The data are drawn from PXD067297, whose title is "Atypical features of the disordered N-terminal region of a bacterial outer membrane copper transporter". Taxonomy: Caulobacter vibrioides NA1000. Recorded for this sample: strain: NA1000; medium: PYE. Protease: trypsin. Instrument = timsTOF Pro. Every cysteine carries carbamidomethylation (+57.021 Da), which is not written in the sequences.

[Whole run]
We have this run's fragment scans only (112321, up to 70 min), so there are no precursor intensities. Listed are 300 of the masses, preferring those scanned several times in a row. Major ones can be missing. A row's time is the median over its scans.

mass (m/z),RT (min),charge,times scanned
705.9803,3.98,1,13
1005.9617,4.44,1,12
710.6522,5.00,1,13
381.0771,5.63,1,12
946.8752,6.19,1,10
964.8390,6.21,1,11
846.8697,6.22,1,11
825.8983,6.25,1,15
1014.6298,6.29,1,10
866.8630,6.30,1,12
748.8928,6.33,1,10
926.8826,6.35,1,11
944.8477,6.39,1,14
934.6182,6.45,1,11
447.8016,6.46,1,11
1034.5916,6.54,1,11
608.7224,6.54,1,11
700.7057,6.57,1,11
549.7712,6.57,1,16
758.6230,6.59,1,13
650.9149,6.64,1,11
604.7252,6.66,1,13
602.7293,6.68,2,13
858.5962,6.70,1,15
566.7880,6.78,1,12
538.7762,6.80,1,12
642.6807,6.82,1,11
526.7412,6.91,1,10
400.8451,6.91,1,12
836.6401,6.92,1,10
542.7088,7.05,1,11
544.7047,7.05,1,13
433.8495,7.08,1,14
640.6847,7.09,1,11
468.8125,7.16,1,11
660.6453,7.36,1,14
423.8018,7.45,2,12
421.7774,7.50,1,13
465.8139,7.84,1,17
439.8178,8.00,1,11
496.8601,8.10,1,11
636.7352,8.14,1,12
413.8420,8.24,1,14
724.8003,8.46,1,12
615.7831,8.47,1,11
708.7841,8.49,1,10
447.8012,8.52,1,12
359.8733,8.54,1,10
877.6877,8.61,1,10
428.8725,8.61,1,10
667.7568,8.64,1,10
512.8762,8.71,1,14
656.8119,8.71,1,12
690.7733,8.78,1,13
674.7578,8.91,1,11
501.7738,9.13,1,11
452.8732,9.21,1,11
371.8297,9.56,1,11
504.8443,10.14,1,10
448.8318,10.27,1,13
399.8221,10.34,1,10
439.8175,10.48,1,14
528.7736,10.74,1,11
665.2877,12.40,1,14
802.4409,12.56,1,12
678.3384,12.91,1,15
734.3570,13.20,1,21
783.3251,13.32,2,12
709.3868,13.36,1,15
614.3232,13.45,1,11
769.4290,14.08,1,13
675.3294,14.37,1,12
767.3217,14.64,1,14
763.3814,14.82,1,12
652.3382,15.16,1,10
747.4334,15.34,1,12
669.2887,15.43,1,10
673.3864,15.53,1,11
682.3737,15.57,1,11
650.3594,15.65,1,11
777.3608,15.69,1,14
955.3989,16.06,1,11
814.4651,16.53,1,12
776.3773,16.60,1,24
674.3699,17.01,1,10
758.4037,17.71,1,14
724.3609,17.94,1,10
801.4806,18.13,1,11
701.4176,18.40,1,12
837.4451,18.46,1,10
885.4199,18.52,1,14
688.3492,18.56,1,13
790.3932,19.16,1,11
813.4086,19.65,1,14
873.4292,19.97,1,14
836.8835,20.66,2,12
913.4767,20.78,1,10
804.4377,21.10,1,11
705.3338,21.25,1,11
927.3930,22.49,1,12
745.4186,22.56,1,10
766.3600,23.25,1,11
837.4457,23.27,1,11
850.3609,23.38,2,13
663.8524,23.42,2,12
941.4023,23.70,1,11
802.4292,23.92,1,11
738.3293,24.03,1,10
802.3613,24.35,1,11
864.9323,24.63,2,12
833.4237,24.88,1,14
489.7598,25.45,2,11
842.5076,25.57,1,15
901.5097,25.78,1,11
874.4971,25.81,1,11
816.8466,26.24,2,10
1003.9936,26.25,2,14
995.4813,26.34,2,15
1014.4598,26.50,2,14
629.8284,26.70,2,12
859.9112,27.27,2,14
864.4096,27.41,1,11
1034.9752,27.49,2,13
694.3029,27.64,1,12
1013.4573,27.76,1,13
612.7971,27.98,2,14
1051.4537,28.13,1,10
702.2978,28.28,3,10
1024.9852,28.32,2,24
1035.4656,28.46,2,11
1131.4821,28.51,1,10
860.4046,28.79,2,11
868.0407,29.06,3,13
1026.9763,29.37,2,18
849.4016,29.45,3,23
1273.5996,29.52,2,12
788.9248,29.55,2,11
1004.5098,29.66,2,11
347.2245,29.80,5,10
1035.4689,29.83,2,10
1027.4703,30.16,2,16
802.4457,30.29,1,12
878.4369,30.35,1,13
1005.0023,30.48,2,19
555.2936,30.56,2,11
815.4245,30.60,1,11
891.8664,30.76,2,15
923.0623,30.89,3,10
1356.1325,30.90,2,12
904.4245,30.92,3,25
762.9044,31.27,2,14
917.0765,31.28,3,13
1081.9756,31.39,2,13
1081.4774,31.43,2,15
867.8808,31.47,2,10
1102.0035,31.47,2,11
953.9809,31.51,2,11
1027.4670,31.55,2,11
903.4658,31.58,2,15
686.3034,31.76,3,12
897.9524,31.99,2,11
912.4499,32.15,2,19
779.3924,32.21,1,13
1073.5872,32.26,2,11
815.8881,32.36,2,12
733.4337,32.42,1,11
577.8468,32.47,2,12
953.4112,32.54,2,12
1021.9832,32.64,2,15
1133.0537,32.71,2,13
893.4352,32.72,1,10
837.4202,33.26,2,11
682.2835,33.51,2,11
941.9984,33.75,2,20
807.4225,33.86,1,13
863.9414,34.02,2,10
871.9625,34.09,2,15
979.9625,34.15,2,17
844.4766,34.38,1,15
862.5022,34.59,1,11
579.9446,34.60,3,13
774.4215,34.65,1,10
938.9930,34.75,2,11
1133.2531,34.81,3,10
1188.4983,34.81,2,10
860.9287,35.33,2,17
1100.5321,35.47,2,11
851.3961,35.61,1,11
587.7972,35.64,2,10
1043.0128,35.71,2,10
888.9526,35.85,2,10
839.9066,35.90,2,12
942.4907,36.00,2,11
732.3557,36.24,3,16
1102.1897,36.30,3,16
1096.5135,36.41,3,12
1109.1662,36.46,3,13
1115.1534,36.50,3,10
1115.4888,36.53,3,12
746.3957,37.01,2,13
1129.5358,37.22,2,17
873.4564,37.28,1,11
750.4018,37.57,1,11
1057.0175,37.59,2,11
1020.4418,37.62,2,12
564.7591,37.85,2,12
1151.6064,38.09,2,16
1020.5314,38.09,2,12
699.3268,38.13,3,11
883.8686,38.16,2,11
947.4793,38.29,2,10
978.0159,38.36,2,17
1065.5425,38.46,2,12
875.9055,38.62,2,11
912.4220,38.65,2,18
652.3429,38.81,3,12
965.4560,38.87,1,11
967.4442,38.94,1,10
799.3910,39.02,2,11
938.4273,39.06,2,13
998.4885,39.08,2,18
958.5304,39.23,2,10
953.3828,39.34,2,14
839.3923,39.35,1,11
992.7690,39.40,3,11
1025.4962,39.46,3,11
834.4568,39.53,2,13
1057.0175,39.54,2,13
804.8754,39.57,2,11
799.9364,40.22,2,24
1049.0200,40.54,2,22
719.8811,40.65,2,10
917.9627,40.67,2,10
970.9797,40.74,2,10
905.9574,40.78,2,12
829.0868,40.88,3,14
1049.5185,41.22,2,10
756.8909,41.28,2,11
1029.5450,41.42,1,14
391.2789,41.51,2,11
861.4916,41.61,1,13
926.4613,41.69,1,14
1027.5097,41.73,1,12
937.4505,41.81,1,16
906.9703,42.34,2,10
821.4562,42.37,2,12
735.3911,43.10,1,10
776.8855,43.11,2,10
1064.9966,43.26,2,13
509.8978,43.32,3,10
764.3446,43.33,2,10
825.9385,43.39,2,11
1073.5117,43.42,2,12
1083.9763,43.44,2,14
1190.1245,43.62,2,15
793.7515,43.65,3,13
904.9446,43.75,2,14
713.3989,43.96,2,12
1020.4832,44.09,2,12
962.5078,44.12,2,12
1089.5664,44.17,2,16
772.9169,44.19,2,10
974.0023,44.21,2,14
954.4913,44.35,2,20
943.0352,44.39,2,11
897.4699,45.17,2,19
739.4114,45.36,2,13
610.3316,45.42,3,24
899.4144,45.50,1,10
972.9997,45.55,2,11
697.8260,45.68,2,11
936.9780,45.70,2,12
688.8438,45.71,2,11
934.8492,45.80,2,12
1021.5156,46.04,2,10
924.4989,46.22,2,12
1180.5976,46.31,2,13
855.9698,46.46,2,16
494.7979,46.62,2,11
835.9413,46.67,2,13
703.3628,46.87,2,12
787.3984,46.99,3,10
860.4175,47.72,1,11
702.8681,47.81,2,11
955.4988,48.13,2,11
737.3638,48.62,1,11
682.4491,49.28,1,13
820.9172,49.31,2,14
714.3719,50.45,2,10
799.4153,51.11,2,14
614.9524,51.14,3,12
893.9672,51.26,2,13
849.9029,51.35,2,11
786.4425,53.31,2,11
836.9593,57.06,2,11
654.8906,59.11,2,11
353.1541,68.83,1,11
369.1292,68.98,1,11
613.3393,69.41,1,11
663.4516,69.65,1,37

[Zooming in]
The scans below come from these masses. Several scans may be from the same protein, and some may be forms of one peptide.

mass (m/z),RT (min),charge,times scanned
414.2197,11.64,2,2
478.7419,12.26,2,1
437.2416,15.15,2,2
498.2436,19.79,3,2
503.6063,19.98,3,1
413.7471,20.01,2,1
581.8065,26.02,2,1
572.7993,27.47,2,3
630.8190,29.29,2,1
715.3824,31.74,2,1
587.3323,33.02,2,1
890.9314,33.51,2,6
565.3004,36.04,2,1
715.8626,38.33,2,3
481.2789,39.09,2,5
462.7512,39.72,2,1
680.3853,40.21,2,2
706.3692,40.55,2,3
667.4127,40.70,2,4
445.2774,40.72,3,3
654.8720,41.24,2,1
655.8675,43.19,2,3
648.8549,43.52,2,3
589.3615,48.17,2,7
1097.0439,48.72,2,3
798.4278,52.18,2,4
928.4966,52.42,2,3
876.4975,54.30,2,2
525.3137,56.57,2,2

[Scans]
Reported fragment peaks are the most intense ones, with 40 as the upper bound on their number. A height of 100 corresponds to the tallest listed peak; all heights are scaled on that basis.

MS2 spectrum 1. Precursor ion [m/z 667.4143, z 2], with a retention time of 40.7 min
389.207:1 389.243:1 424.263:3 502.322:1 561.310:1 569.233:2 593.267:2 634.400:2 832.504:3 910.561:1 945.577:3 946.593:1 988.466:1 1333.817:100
Matched peaks: 389.243 y3, 424.263 b4, 502.322 y4, 634.400 b6, 832.504 b8, 910.561 y8, 945.577 b9, 1333.817 p
Best match: RGPIPLPTLIEK
ID confidence: 90%
Source protein: Small ribosomal subunit protein uS10 (rpsJ, B8H4D3)

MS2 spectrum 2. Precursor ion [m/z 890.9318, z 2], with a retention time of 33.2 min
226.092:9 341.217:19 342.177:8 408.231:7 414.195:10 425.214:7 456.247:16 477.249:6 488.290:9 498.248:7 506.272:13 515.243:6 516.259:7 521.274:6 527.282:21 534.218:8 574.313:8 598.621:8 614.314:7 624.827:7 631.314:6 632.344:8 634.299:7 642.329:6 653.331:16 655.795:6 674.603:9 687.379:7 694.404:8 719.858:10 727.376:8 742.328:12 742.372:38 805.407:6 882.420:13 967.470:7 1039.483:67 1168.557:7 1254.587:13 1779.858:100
Matched peaks: 341.217 b4, 414.195 SQPT internal, 456.247 b5, 506.272 PTVHA internal, 527.282 b6, 534.218 y5, 614.314 b7, 742.328 y7, 742.372 b8, 882.420 p-NH3++, 1039.483 y10, 1254.587 y12
Best match: GGLIDASQPTVHAPTMGE
ID confidence: 90%
Source protein: Dihydroxy-acid dehydratase (ilvD, B8H367)

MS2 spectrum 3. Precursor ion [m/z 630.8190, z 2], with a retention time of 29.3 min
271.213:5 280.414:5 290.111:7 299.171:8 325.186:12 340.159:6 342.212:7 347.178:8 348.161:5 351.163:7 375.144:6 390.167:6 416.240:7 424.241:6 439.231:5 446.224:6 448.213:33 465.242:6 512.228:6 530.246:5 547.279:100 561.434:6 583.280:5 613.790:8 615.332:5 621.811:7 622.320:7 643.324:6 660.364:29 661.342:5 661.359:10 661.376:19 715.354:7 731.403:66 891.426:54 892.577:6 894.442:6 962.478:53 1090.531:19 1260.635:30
Matched peaks: 299.171 b4, 446.224 y8++, 448.213 y4, 512.228 b6-H2O, 530.246 b6, 547.279 y5, 621.811 p-H2O++, 622.320 p-NH3++, 660.364 y6, 731.403 y7, 891.426 y8, 962.478 y9, 1090.531 y11, 1260.635 p
Best match: GLGAACALVTDGR
ID confidence: 99%
Source protein: Dihydroxy-acid dehydratase (ilvD, B8H367)

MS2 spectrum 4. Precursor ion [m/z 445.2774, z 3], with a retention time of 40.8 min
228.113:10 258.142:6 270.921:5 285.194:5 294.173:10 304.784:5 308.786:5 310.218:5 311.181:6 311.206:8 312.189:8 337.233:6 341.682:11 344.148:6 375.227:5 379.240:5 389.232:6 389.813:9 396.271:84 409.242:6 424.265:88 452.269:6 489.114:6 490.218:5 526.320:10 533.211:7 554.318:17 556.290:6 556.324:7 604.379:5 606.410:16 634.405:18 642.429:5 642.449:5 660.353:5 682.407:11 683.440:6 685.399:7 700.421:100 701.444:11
Matched peaks: 258.142 y2-H2O, 311.181 b3, 312.189 LPT internal, 396.271 a4, 409.242 PLPT internal, 424.265 b4, 554.318 PTLIE internal, 606.410 a6, 634.405 b6, 682.407 y6-H2O, 700.421 y6
Best match: RGPIPLPTLIEK
ID confidence: 85%
Alternatives: something unlisted - 15%
Source protein: Small ribosomal subunit protein uS10 (rpsJ, B8H4D3)

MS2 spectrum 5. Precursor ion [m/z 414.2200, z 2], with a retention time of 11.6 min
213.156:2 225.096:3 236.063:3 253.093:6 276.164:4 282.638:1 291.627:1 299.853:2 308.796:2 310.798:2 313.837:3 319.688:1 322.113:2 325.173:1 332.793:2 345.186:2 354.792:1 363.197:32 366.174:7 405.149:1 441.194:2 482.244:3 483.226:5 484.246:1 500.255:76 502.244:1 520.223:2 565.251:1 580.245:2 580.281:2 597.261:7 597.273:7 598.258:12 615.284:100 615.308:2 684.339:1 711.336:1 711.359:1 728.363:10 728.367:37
Matched peaks: 213.156 b2, 225.096 HS internal, 253.093 DH internal, 276.164 y2, 345.186 y3-H2O, 363.197 y3, 366.174 LDH internal, 482.244 y4-H2O, 483.226 y4-NH3, 500.255 y4, 597.273 y5-H2O, 598.258 y5-NH3, 615.284 y5, 711.336 y6-NH3, 728.367 y6
Best match: VLDHSTR
ID confidence: 99%
Source protein: Small ribosomal subunit protein uS10 (rpsJ, B8H4D3)

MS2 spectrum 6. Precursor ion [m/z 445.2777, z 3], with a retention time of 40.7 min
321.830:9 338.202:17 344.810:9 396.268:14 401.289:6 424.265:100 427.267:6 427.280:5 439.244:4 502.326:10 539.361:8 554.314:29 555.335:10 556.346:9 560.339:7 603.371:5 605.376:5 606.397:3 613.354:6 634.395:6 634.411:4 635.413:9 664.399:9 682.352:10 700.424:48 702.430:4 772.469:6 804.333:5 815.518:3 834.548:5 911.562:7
The same precursor as scan 4 and at about the same time. Recurring here: scan 4's b4, b6 and y6.
Matched peaks: 424.265 b4, 502.326 y4, 603.371 y5, 634.411 b6, 635.413 PLPTLI internal, 700.424 y6
Best match: RGPIPLPTLIEK
ID confidence: 85%
Alternatives: something unlisted - 15%
Source protein: Small ribosomal subunit protein uS10 (rpsJ, B8H4D3)

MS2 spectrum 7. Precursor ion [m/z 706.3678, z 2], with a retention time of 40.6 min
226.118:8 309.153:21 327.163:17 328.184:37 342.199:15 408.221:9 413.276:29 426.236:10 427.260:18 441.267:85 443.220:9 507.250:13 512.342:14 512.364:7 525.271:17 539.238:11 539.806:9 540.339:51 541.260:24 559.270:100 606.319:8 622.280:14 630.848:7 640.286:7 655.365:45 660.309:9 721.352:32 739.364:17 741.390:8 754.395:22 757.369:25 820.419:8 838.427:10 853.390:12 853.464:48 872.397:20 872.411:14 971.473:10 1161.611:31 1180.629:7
Matched peaks: 226.118 PQ internal, 309.153 TPQ-H2O internal, 327.163 TPQ internal, 328.184 b3, 342.199 LDI internal, 413.276 a4, 426.236 PQTV internal, 441.267 b4, 512.342 a5, 540.339 b5, 541.260 y5-H2O, 559.270 y5, 655.365 b6, 660.309 y6, 739.364 y7-H2O, 757.369 y7, 853.464 b8, 872.397 y8, 971.473 y9, 1161.611 b11-H2O
Best match: VLDIVDPTPQTVD
ID confidence: 99%
Source protein: Small ribosomal subunit protein uS10 (rpsJ, B8H4D3)

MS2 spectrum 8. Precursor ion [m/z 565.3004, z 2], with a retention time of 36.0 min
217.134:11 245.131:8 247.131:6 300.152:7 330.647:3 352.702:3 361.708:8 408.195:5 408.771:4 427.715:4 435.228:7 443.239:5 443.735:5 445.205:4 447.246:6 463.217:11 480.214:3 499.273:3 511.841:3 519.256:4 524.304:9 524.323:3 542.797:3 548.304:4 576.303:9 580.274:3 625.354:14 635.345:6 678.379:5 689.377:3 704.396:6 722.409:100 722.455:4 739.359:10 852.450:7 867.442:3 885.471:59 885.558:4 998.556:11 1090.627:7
Matched peaks: 217.134 a2, 245.131 b2, 352.702 y6-H2O++, 361.708 y6++, 408.195 b3, 443.239 y7++, 463.217 YPTT internal, 524.304 y4, 576.303 PTTYL internal, 625.354 y5, 704.396 y6-H2O, 722.409 y6, 885.471 y7, 998.556 y8
Best match: MLYPTTYLK
ID confidence: 99%
Source protein: Dihydroxy-acid dehydratase (ilvD, B8H367)

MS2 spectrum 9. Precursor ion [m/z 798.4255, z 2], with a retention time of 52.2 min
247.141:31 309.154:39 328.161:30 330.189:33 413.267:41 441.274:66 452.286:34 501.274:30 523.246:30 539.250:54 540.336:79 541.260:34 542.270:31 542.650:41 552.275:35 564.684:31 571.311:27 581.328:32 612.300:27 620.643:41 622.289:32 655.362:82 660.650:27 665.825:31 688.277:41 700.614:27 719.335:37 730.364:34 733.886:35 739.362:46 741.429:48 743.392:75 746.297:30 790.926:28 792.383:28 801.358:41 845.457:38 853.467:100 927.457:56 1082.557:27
Compared with scan 7, this peptide measures about 184.12 Da heavier. Recurring here: scan 7's b4, b5, b6 and b8. Shifted by that mass: that scan's y5 to 743.392 (y7 here).
Matched peaks: 441.274 b4, 540.336 b5, 541.260 PQTVD internal, 612.300 PQTVDA internal, 655.362 b6, 743.392 y7, 853.467 b8
Best match: VLDIVDPTPQTVDAL
ID confidence: 80%
Alternatives: something unlisted - 20%
Source protein: Small ribosomal subunit protein uS10 (rpsJ, B8H4D3), if the peptide is right

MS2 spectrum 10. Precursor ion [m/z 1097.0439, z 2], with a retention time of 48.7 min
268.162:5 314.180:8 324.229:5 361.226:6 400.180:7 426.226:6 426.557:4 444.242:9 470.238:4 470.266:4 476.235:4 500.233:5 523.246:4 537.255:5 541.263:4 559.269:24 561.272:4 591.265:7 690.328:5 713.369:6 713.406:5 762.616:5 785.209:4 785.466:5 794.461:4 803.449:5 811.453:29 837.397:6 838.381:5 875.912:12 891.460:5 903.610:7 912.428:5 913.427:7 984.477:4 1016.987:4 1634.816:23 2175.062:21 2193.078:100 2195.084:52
Matched peaks: 426.226 b5-H2O, 444.242 b5, 476.235 y4, 541.263 b6-H2O, 559.269 b6, 591.265 y5, 690.328 y6, 837.397 y7, 891.460 b10-H2O, 984.477 y8, 1634.816 y15, 2193.078 p
Best match: TTGLADPGPVAQTFFVDDDVK
ID confidence: 90%
Source protein: Low-affinity zinc transport protein (CCNA_00323, A0A0H3C3B1)

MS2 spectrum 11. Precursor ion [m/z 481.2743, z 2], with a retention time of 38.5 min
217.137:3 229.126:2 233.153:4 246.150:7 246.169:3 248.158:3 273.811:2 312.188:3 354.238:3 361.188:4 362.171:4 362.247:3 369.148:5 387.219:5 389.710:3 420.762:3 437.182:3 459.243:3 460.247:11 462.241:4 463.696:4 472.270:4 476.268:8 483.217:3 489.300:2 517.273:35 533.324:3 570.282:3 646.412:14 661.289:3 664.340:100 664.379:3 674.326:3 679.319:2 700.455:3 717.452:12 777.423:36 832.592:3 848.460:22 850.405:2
Matched peaks: 229.126 y2-NH3, 460.247 y4, 472.270 p-H2O++, 517.273 y5, 664.340 y6, 777.423 y7, 848.460 y8
Best match: IAIFGVDAR
ID confidence: 99%
Source protein: ABC transporter ATP-binding protein (CCNA_00881, A0A0H3C816)

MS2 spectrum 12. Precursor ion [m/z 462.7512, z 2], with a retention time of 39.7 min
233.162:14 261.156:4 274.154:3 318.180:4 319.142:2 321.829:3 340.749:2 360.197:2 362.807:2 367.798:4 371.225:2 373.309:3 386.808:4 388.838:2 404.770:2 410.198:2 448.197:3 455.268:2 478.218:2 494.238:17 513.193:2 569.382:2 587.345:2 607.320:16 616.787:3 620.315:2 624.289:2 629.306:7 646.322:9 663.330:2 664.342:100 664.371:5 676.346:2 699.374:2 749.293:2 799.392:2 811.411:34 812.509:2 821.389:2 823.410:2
Matched peaks: 233.162 a2, 261.156 b2, 318.180 b3, 494.238 y4, 607.320 y5, 664.342 y6, 811.411 y7
Best match: LFGLSMTR
ID confidence: 98%
Source protein: Lipoprotein (CCNA_01373, A0A0H3C750)

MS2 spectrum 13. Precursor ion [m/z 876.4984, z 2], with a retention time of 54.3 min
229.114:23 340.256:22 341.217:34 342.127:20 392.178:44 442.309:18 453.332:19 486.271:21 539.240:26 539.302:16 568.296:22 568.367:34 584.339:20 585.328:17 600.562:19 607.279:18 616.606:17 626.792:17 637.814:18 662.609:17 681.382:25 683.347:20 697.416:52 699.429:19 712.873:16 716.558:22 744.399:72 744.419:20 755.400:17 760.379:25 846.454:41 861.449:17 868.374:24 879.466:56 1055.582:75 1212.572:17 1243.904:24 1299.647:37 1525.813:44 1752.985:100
Matched peaks: 340.256 b3, 342.127 DEP internal, 568.367 b5, 697.416 b6, 744.399 y8, 1055.582 y11, 1299.647 y13, 1525.813 y15
Best match: LLILDEPLTGLDAAAAR
ID confidence: 90%
Source protein: ABC transporter ATP-binding protein (CCNA_00881, A0A0H3C816)

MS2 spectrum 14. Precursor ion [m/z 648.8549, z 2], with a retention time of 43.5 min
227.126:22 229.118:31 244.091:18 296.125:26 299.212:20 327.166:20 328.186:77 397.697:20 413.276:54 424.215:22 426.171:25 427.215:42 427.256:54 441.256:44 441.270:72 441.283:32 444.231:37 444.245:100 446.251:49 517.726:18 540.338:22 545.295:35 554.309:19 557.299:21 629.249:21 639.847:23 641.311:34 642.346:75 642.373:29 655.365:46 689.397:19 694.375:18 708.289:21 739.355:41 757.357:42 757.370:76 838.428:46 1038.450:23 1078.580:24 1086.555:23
Relative to scan 7, this peptide measures about 115.03 Da lighter. Recurring here: scan 7's b3, b4, b5 and b6. Shifted by that mass: scan 7's y5 to 444.245 (y4 here), y6 to 545.295 (y5 here), y7 to 642.346 (y6 here), y8 to 757.370 (y7 here).
Matched peaks: 229.118 LD internal, 327.166 TPQ internal, 328.186 b3, 413.276 a4, 424.215 PTPQ internal, 427.215 y4-NH3, 441.270 b4, 444.245 y4, 540.338 b5, 545.295 y5, 639.847 p-H2O++, 642.346 y6, 655.365 b6, 739.355 y7-H2O, 757.370 y7, 838.428 y8-H2O, 1078.580 b10
Best match: VLDIVDPTPQTV
ID confidence: 99%
Source protein: Small ribosomal subunit protein uS10 (rpsJ, B8H4D3)

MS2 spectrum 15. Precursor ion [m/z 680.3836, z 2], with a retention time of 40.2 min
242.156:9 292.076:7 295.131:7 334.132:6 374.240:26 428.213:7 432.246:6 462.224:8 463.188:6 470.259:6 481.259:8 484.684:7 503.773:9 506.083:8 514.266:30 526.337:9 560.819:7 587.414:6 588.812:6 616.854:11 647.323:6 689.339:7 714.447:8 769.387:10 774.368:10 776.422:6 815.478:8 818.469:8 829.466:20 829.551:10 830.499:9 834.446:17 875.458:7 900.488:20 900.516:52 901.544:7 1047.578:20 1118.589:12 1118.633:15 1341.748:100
Matched peaks: 374.240 y3, 428.213 ADQI internal, 514.266 b5-NH3, 714.447 y6, 774.368 b7, 829.466 y7, 900.516 y8, 1047.578 y9, 1118.633 y10
Best match: QIAFADQIVLNK
ID confidence: 99%
Source protein: Low-affinity zinc transport protein (CCNA_00323, A0A0H3C3B1)

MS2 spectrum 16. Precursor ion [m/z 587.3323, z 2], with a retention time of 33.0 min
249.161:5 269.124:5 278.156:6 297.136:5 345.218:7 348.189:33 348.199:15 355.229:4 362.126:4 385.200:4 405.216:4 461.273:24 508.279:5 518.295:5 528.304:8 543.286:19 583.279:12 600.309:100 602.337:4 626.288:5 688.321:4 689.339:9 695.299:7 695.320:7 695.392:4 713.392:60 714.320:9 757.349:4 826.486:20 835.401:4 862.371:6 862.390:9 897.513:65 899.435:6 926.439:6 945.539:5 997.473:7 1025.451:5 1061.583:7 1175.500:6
Matched peaks: 249.161 a2, 269.124 GPN internal, 348.189 b3, 461.273 b4, 543.286 y6, 583.279 y7-NH3, 600.309 y7, 713.392 y8, 826.486 y9, 897.513 y10
Best match: LYALLGPNGAGK
ID confidence: 90%
Source protein: ABC transporter ATP-binding protein (CCNA_00881, A0A0H3C816)

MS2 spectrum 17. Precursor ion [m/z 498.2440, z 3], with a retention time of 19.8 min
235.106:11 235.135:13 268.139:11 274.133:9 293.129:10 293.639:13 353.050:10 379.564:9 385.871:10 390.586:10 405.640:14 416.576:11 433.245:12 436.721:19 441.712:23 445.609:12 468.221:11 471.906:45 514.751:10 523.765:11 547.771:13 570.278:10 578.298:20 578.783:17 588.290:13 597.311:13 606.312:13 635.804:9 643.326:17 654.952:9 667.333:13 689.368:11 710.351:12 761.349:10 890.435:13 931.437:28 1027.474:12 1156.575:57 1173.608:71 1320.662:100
Matched peaks: 293.639 b5-H2O++, 578.298 y9-H2O++, 578.783 y9-NH3++, 588.290 y5-H2O, 606.312 y5, 1156.575 y9-NH3, 1173.608 y9, 1320.662 y10
Best match: GDFQRPWTDKDK
ID confidence: 25%
Alternatives: something unlisted - 75%
Source protein: Low-affinity zinc transport protein (CCNA_00323, A0A0H3C3B1), if the peptide is right

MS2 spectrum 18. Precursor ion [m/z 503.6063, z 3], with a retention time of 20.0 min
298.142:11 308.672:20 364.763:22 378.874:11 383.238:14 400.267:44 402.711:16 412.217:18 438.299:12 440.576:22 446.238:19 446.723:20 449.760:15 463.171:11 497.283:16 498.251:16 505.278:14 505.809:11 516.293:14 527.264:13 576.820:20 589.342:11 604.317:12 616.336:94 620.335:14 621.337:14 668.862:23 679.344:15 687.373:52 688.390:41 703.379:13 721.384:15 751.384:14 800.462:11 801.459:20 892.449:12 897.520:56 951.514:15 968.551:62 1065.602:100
Matched peaks: 308.672 y5++, 383.238 y3-NH3, 400.267 y3, 497.283 y4-H2O, 498.251 PLATD internal, 576.820 y11++, 616.336 y5, 620.335 y12++, 668.862 y13++, 687.373 y6, 800.462 y7, 897.520 y8, 951.514 y9-NH3, 968.551 y9, 1065.602 y10
Best match: TAPSSPAPLATDKPR
ID confidence: 99%
Source protein: Inositol ABC transport system, permease protein IatP (iatP, A0A0H3C5V7)

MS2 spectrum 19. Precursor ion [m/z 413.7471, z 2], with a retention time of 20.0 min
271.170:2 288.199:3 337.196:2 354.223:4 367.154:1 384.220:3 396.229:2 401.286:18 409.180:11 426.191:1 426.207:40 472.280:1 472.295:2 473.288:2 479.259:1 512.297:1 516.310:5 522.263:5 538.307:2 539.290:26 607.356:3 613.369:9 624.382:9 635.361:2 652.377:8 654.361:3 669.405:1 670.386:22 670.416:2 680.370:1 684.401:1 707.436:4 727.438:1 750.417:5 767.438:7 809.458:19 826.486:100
Matched peaks: 288.199 y2, 401.286 y3, 409.180 b4-NH3, 426.207 b4, 516.310 y4, 522.263 b5-NH3, 539.290 b5, 613.369 y5, 624.382 a6, 652.377 b6, 670.386 y6, 826.486 p
Best match: RGPDILR
ID confidence: 99%
Source protein: Low-affinity zinc transport protein (CCNA_00323, A0A0H3C3B1)

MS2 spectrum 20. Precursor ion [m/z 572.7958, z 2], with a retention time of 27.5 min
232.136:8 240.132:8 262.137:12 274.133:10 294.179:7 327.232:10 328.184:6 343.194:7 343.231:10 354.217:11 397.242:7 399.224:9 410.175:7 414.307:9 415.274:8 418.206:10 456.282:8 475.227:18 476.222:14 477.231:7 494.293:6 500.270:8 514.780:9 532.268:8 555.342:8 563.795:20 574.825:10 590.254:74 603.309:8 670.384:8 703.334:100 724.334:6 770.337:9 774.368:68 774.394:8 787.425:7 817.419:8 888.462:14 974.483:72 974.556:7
Matched peaks: 232.136 y2, 240.132 b3-H2O, 418.206 y4, 475.227 y5, 555.342 b6, 563.795 p-H2O++, 590.254 y6, 670.384 b7, 703.334 y7, 774.368 y8, 974.483 y10
Best match: AVSLALDGDAGR
ID confidence: 99%
Source protein: DUF4345 domain-containing protein (CCNA_00724, A0A0H3C7N0)

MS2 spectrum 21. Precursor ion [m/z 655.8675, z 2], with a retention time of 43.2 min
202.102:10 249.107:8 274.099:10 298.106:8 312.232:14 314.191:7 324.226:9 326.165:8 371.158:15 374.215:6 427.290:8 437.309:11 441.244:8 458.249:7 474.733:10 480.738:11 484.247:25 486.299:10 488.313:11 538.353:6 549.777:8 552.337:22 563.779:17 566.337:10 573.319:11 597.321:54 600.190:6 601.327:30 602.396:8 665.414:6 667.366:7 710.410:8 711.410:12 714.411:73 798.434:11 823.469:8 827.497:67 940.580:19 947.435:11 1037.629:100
Matched peaks: 274.099 b3, 324.226 PIL internal, 371.158 b4, 437.309 PILI internal, 484.247 b5, 486.299 y4, 552.337 PILID internal, 597.321 b6, 601.327 y5, 710.410 b7, 714.411 y6, 827.497 y7, 940.580 y8, 1037.629 y9
Best match: TGDPILIDIPTR
ID confidence: 99%
Source protein: Dihydroxy-acid dehydratase (ilvD, B8H367)

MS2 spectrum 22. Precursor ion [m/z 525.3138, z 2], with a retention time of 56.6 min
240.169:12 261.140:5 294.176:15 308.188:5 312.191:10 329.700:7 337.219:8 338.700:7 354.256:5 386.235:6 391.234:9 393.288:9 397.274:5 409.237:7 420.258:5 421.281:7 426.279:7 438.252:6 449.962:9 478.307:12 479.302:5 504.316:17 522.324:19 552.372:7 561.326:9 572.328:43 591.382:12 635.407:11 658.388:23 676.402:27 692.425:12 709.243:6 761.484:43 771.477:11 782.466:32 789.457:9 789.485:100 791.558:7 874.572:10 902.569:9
Matched peaks: 240.169 a3, 312.191 LPT internal, 421.281 PIPL internal, 522.324 PLPTL internal, 572.328 y5, 635.407 PLPTLI internal, 658.388 b7-H2O, 676.402 b7, 771.477 b8-H2O, 782.466 y7, 789.485 b8, 874.572 a9, 902.569 b9
Best match: GPIPLPTLIE
ID confidence: 99%
Source protein: Small ribosomal subunit protein uS10 (rpsJ, B8H4D3)

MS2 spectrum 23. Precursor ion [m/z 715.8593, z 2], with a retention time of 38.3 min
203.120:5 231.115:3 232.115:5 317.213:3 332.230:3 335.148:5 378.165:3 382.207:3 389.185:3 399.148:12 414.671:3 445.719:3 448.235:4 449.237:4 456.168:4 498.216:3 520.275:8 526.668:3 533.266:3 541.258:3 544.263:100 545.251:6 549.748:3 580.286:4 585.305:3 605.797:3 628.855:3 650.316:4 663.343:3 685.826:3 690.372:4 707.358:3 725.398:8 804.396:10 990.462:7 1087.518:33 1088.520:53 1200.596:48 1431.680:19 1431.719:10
Matched peaks: 203.120 a2, 231.115 b2, 335.148 y2, 399.148 PGED internal, 448.235 y3, 456.168 PGEDG internal, 544.263 y10++, 804.396 y7, 990.462 y9, 1087.518 y10, 1200.596 y11
Best match: VMLPGEDGLAICR
ID confidence: 99%
Source protein: Regulatory protein VirG (CCNA_01240, A0A0H3C6V8)

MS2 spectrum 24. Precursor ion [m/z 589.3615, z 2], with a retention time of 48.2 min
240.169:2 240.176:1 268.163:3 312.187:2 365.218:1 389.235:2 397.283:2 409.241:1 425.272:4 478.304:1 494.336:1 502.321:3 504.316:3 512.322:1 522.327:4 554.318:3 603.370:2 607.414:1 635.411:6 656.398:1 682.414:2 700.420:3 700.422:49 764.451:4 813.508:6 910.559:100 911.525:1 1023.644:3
Compared with scan 4, this peptide measures about 156.10 Da lighter. Shared peaks include that scan's y6. Shifted by that mass: scan 4's b4 to 268.163 (b3 here), b6 to 478.304 (b5 here).
Matched peaks: 240.169 a3, 268.163 b3, 365.218 b4, 389.235 y3, 409.241 PLPT internal, 425.272 LPTL internal, 478.304 b5, 502.321 y4, 512.322 y9++, 522.327 PLPTL internal, 554.318 PTLIE internal, 603.370 y5, 635.411 PLPTLI internal, 682.414 y6-H2O, 700.422 y6, 813.508 y7, 910.559 y8, 1023.644 y9
Best match: GPIPLPTLIEK
ID confidence: 99%
Source protein: Small ribosomal subunit protein uS10 (rpsJ, B8H4D3)

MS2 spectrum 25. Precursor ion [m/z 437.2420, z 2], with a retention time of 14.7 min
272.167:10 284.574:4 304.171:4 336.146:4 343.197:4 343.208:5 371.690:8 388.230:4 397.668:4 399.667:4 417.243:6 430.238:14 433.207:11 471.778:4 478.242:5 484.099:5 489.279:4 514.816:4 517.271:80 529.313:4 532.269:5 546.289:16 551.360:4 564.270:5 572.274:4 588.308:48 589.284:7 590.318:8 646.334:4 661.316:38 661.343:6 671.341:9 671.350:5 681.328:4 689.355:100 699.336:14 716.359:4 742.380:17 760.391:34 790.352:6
Matched peaks: 343.208 y3, 430.238 y4, 517.271 y5, 588.308 y6, 671.350 y7-H2O, 689.355 y7, 742.380 y8-H2O, 760.391 y8
Best match: LATASSAPR
ID confidence: 99%
Source protein: Lipoprotein (CCNA_01373, A0A0H3C750)

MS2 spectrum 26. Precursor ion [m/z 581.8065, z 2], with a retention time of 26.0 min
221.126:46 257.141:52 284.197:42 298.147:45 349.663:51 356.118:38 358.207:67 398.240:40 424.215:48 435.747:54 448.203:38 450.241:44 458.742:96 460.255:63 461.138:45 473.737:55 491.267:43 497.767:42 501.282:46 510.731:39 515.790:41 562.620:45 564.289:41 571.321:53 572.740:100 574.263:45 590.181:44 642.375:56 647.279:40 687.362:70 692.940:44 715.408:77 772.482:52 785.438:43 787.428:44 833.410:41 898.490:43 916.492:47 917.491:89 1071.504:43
Matched peaks: -
Best match: no reliable match

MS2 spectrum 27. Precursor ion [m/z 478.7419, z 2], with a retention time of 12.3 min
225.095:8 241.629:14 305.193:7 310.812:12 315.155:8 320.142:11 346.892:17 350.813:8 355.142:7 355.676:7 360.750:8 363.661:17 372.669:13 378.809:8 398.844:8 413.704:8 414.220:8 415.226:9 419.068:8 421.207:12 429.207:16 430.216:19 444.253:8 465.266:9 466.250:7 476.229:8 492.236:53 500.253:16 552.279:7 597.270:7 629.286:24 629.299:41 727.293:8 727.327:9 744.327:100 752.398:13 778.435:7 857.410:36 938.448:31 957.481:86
Relative to scan 5, this peptide measures about 129.04 Da heavier. Shifted by that mass: that scan's y3 to 492.236 (y4 here), y4 to 629.299 (y5 here), y5 to 744.327 (y6 here), y6 to 857.410 (y7 here).
Matched peaks: 315.155 y5++, 363.661 y6-H2O++, 372.669 y6++, 429.207 y7++, 492.236 y4, 552.279 b5, 629.299 y5, 727.293 y6-NH3, 744.327 y6, 857.410 y7
Best match: VLDHSTRE
ID confidence: 99%
Source protein: Small ribosomal subunit protein uS10 (rpsJ, B8H4D3)

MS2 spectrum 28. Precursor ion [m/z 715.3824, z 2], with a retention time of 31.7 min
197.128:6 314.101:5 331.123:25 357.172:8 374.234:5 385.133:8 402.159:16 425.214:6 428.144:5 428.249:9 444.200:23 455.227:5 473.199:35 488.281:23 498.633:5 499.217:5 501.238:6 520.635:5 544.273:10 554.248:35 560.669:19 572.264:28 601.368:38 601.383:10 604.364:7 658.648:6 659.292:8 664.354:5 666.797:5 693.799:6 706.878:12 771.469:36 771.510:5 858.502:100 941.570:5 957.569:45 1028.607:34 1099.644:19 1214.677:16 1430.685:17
Matched peaks: 314.101 b3-NH3, 331.123 b3, 357.172 DAAV internal, 374.234 y3, 385.133 b4-NH3, 402.159 b4, 473.199 b5, 488.281 y5, 544.273 a6, 554.248 b6-H2O, 572.264 b6, 601.368 y6, 659.292 b7, 706.878 p-NH3++, 771.469 y8, 858.502 y9, 957.569 y10, 1028.607 y11, 1099.644 y12, 1214.677 y13
Best match: SQDAAVSGILGGQVK
ID confidence: 99%
Source protein: Dihydroxy-acid dehydratase (ilvD, B8H367)

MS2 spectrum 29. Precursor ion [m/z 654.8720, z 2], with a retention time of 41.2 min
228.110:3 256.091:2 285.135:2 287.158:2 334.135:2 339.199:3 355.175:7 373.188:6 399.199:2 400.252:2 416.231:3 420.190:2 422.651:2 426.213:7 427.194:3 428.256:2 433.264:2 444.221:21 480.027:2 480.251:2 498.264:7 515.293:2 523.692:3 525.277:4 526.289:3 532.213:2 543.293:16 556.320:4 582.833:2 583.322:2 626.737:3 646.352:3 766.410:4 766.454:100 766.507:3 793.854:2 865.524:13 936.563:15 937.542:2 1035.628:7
Matched peaks: 339.199 PIQ internal, 355.175 b3-H2O, 373.188 b3, 416.231 a4, 426.213 b4-H2O, 428.256 y4, 433.264 y8++, 444.221 b4, 515.293 a5, 525.277 b5-H2O, 543.293 b5, 556.320 y5, 646.352 p-NH3++, 766.454 y7, 865.524 y8, 936.563 y9, 1035.628 y10
Best match: WSVAVPIQPGVR
ID confidence: 99%
Source protein: Lipoprotein (CCNA_01373, A0A0H3C750)

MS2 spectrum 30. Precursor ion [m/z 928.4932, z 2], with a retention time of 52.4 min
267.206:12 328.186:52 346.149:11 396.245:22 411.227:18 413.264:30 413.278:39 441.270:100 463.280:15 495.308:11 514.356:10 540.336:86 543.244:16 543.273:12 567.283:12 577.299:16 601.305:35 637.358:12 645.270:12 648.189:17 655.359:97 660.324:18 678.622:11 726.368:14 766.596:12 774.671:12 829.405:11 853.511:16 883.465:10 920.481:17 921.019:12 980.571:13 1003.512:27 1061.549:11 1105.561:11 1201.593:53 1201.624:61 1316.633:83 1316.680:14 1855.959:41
Relative to scan 7, this peptide measures about 444.25 Da heavier. The peaks in common include that scan's b3, b4, b5 and b6. Shifted by that mass: scan 7's y5 to 1003.512 (y9 here), y8 to 1316.633 (y12 here).
Matched peaks: 328.186 b3, 413.278 a4, 441.270 b4, 540.336 b5, 577.299 y5, 601.305 y11++, 637.358 b6-H2O, 655.359 b6, 1003.512 y9, 1061.549 b10-H2O, 1316.633 y12, 1855.959 p
Best match: VLDIVDPTPQ(+0.98)TVDALMK
ID confidence: 85%
Alternatives: something unlisted - 15%
Source protein: Small ribosomal subunit protein uS10 (rpsJ, B8H4D3)

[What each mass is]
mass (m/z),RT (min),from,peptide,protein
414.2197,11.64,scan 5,VLDHSTR,rpsJ
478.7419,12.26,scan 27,VLDHSTRE,rpsJ
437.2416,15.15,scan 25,LATASSAPR,Lipoprotein (A0A0H3C750)
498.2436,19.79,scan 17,GDFQRPWTDKDK (only a guess),"Low-affinity zinc transport protein (A0A0H3C3B1), if the peptide is right"
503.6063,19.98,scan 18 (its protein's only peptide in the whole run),TAPSSPAPLATDKPR,iatP (rests on one peptide)
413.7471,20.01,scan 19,RGPDILR,Low-affinity zinc transport protein (A0A0H3C3B1)
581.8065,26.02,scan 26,no label,-
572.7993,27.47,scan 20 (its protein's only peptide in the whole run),AVSLALDGDAGR,DUF4345 domain-containing protein (A0A0H3C7N0) (rests on one peptide)
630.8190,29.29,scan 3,GLGAACALVTDGR,ilvD
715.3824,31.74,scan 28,SQDAAVSGILGGQVK,ilvD
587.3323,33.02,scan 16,LYALLGPNGAGK,ABC transporter ATP-binding protein (A0A0H3C816)
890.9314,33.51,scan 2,GGLIDASQPTVHAPTMGE,ilvD
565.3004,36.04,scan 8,MLYPTTYLK,ilvD
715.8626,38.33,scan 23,VMLPGEDGLAICR,Regulatory protein VirG (A0A0H3C6V8)
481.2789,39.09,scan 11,IAIFGVDAR,ABC transporter ATP-binding protein (A0A0H3C816)
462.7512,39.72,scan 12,LFGLSMTR,Lipoprotein (A0A0H3C750)
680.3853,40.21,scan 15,QIAFADQIVLNK,Low-affinity zinc transport protein (A0A0H3C3B1)
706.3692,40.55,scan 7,VLDIVDPTPQTVD,rpsJ
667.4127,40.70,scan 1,RGPIPLPTLIEK,rpsJ
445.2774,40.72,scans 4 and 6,RGPIPLPTLIEK,rpsJ
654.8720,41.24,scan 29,WSVAVPIQPGVR,Lipoprotein (A0A0H3C750)
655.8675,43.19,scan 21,TGDPILIDIPTR,ilvD
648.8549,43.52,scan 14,VLDIVDPTPQTV,rpsJ
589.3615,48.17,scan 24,GPIPLPTLIEK,rpsJ
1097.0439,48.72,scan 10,TTGLADPGPVAQTFFVDDDVK,Low-affinity zinc transport protein (A0A0H3C3B1)
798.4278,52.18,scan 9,VLDIVDPTPQTVDAL (uncertain),"rpsJ, if the peptide is right"
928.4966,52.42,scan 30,VLDIVDPTPQ(+0.98)TVDALMK,rpsJ
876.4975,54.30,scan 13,LLILDEPLTGLDAAAAR,ABC transporter ATP-binding protein (A0A0H3C816)
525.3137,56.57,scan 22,GPIPLPTLIE,rpsJ

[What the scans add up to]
- Scans 1, 4, 5, 6, 7, 14, 22, 24, 27 and 30: 8 peptides of Small ribosomal subunit protein uS10 (rpsJ, B8H4D3). These scans cover residues 17-24, 37-48 and 73-89 of its 102 residues. Scan 9 may belong here too.
- Scans 2, 3, 8, 21 and 28: 5 peptides of Dihydroxy-acid dehydratase (ilvD, B8H367). These scans cover residues 342-359, 457-471, 492-500, 503-515 and 543-554 of its 617 residues.
- Scans 10, 15 and 19: 3 peptides of Low-affinity zinc transport protein (CCNA_00323, A0A0H3C3B1). These scans cover residues 101-121, 151-162 and 297-303 of its 365 residues. Scan 17 may belong here too.
- Scans 11, 13 and 16: 3 peptides of ABC transporter ATP-binding protein (CCNA_00881, A0A0H3C816). These scans cover residues 35-46, 64-72 and 159-175 of its 250 residues.
- Scans 12, 25 and 29: 3 peptides of Lipoprotein (CCNA_01373, A0A0H3C750). These scans cover residues 94-113 and 144-152 of its 268 residues.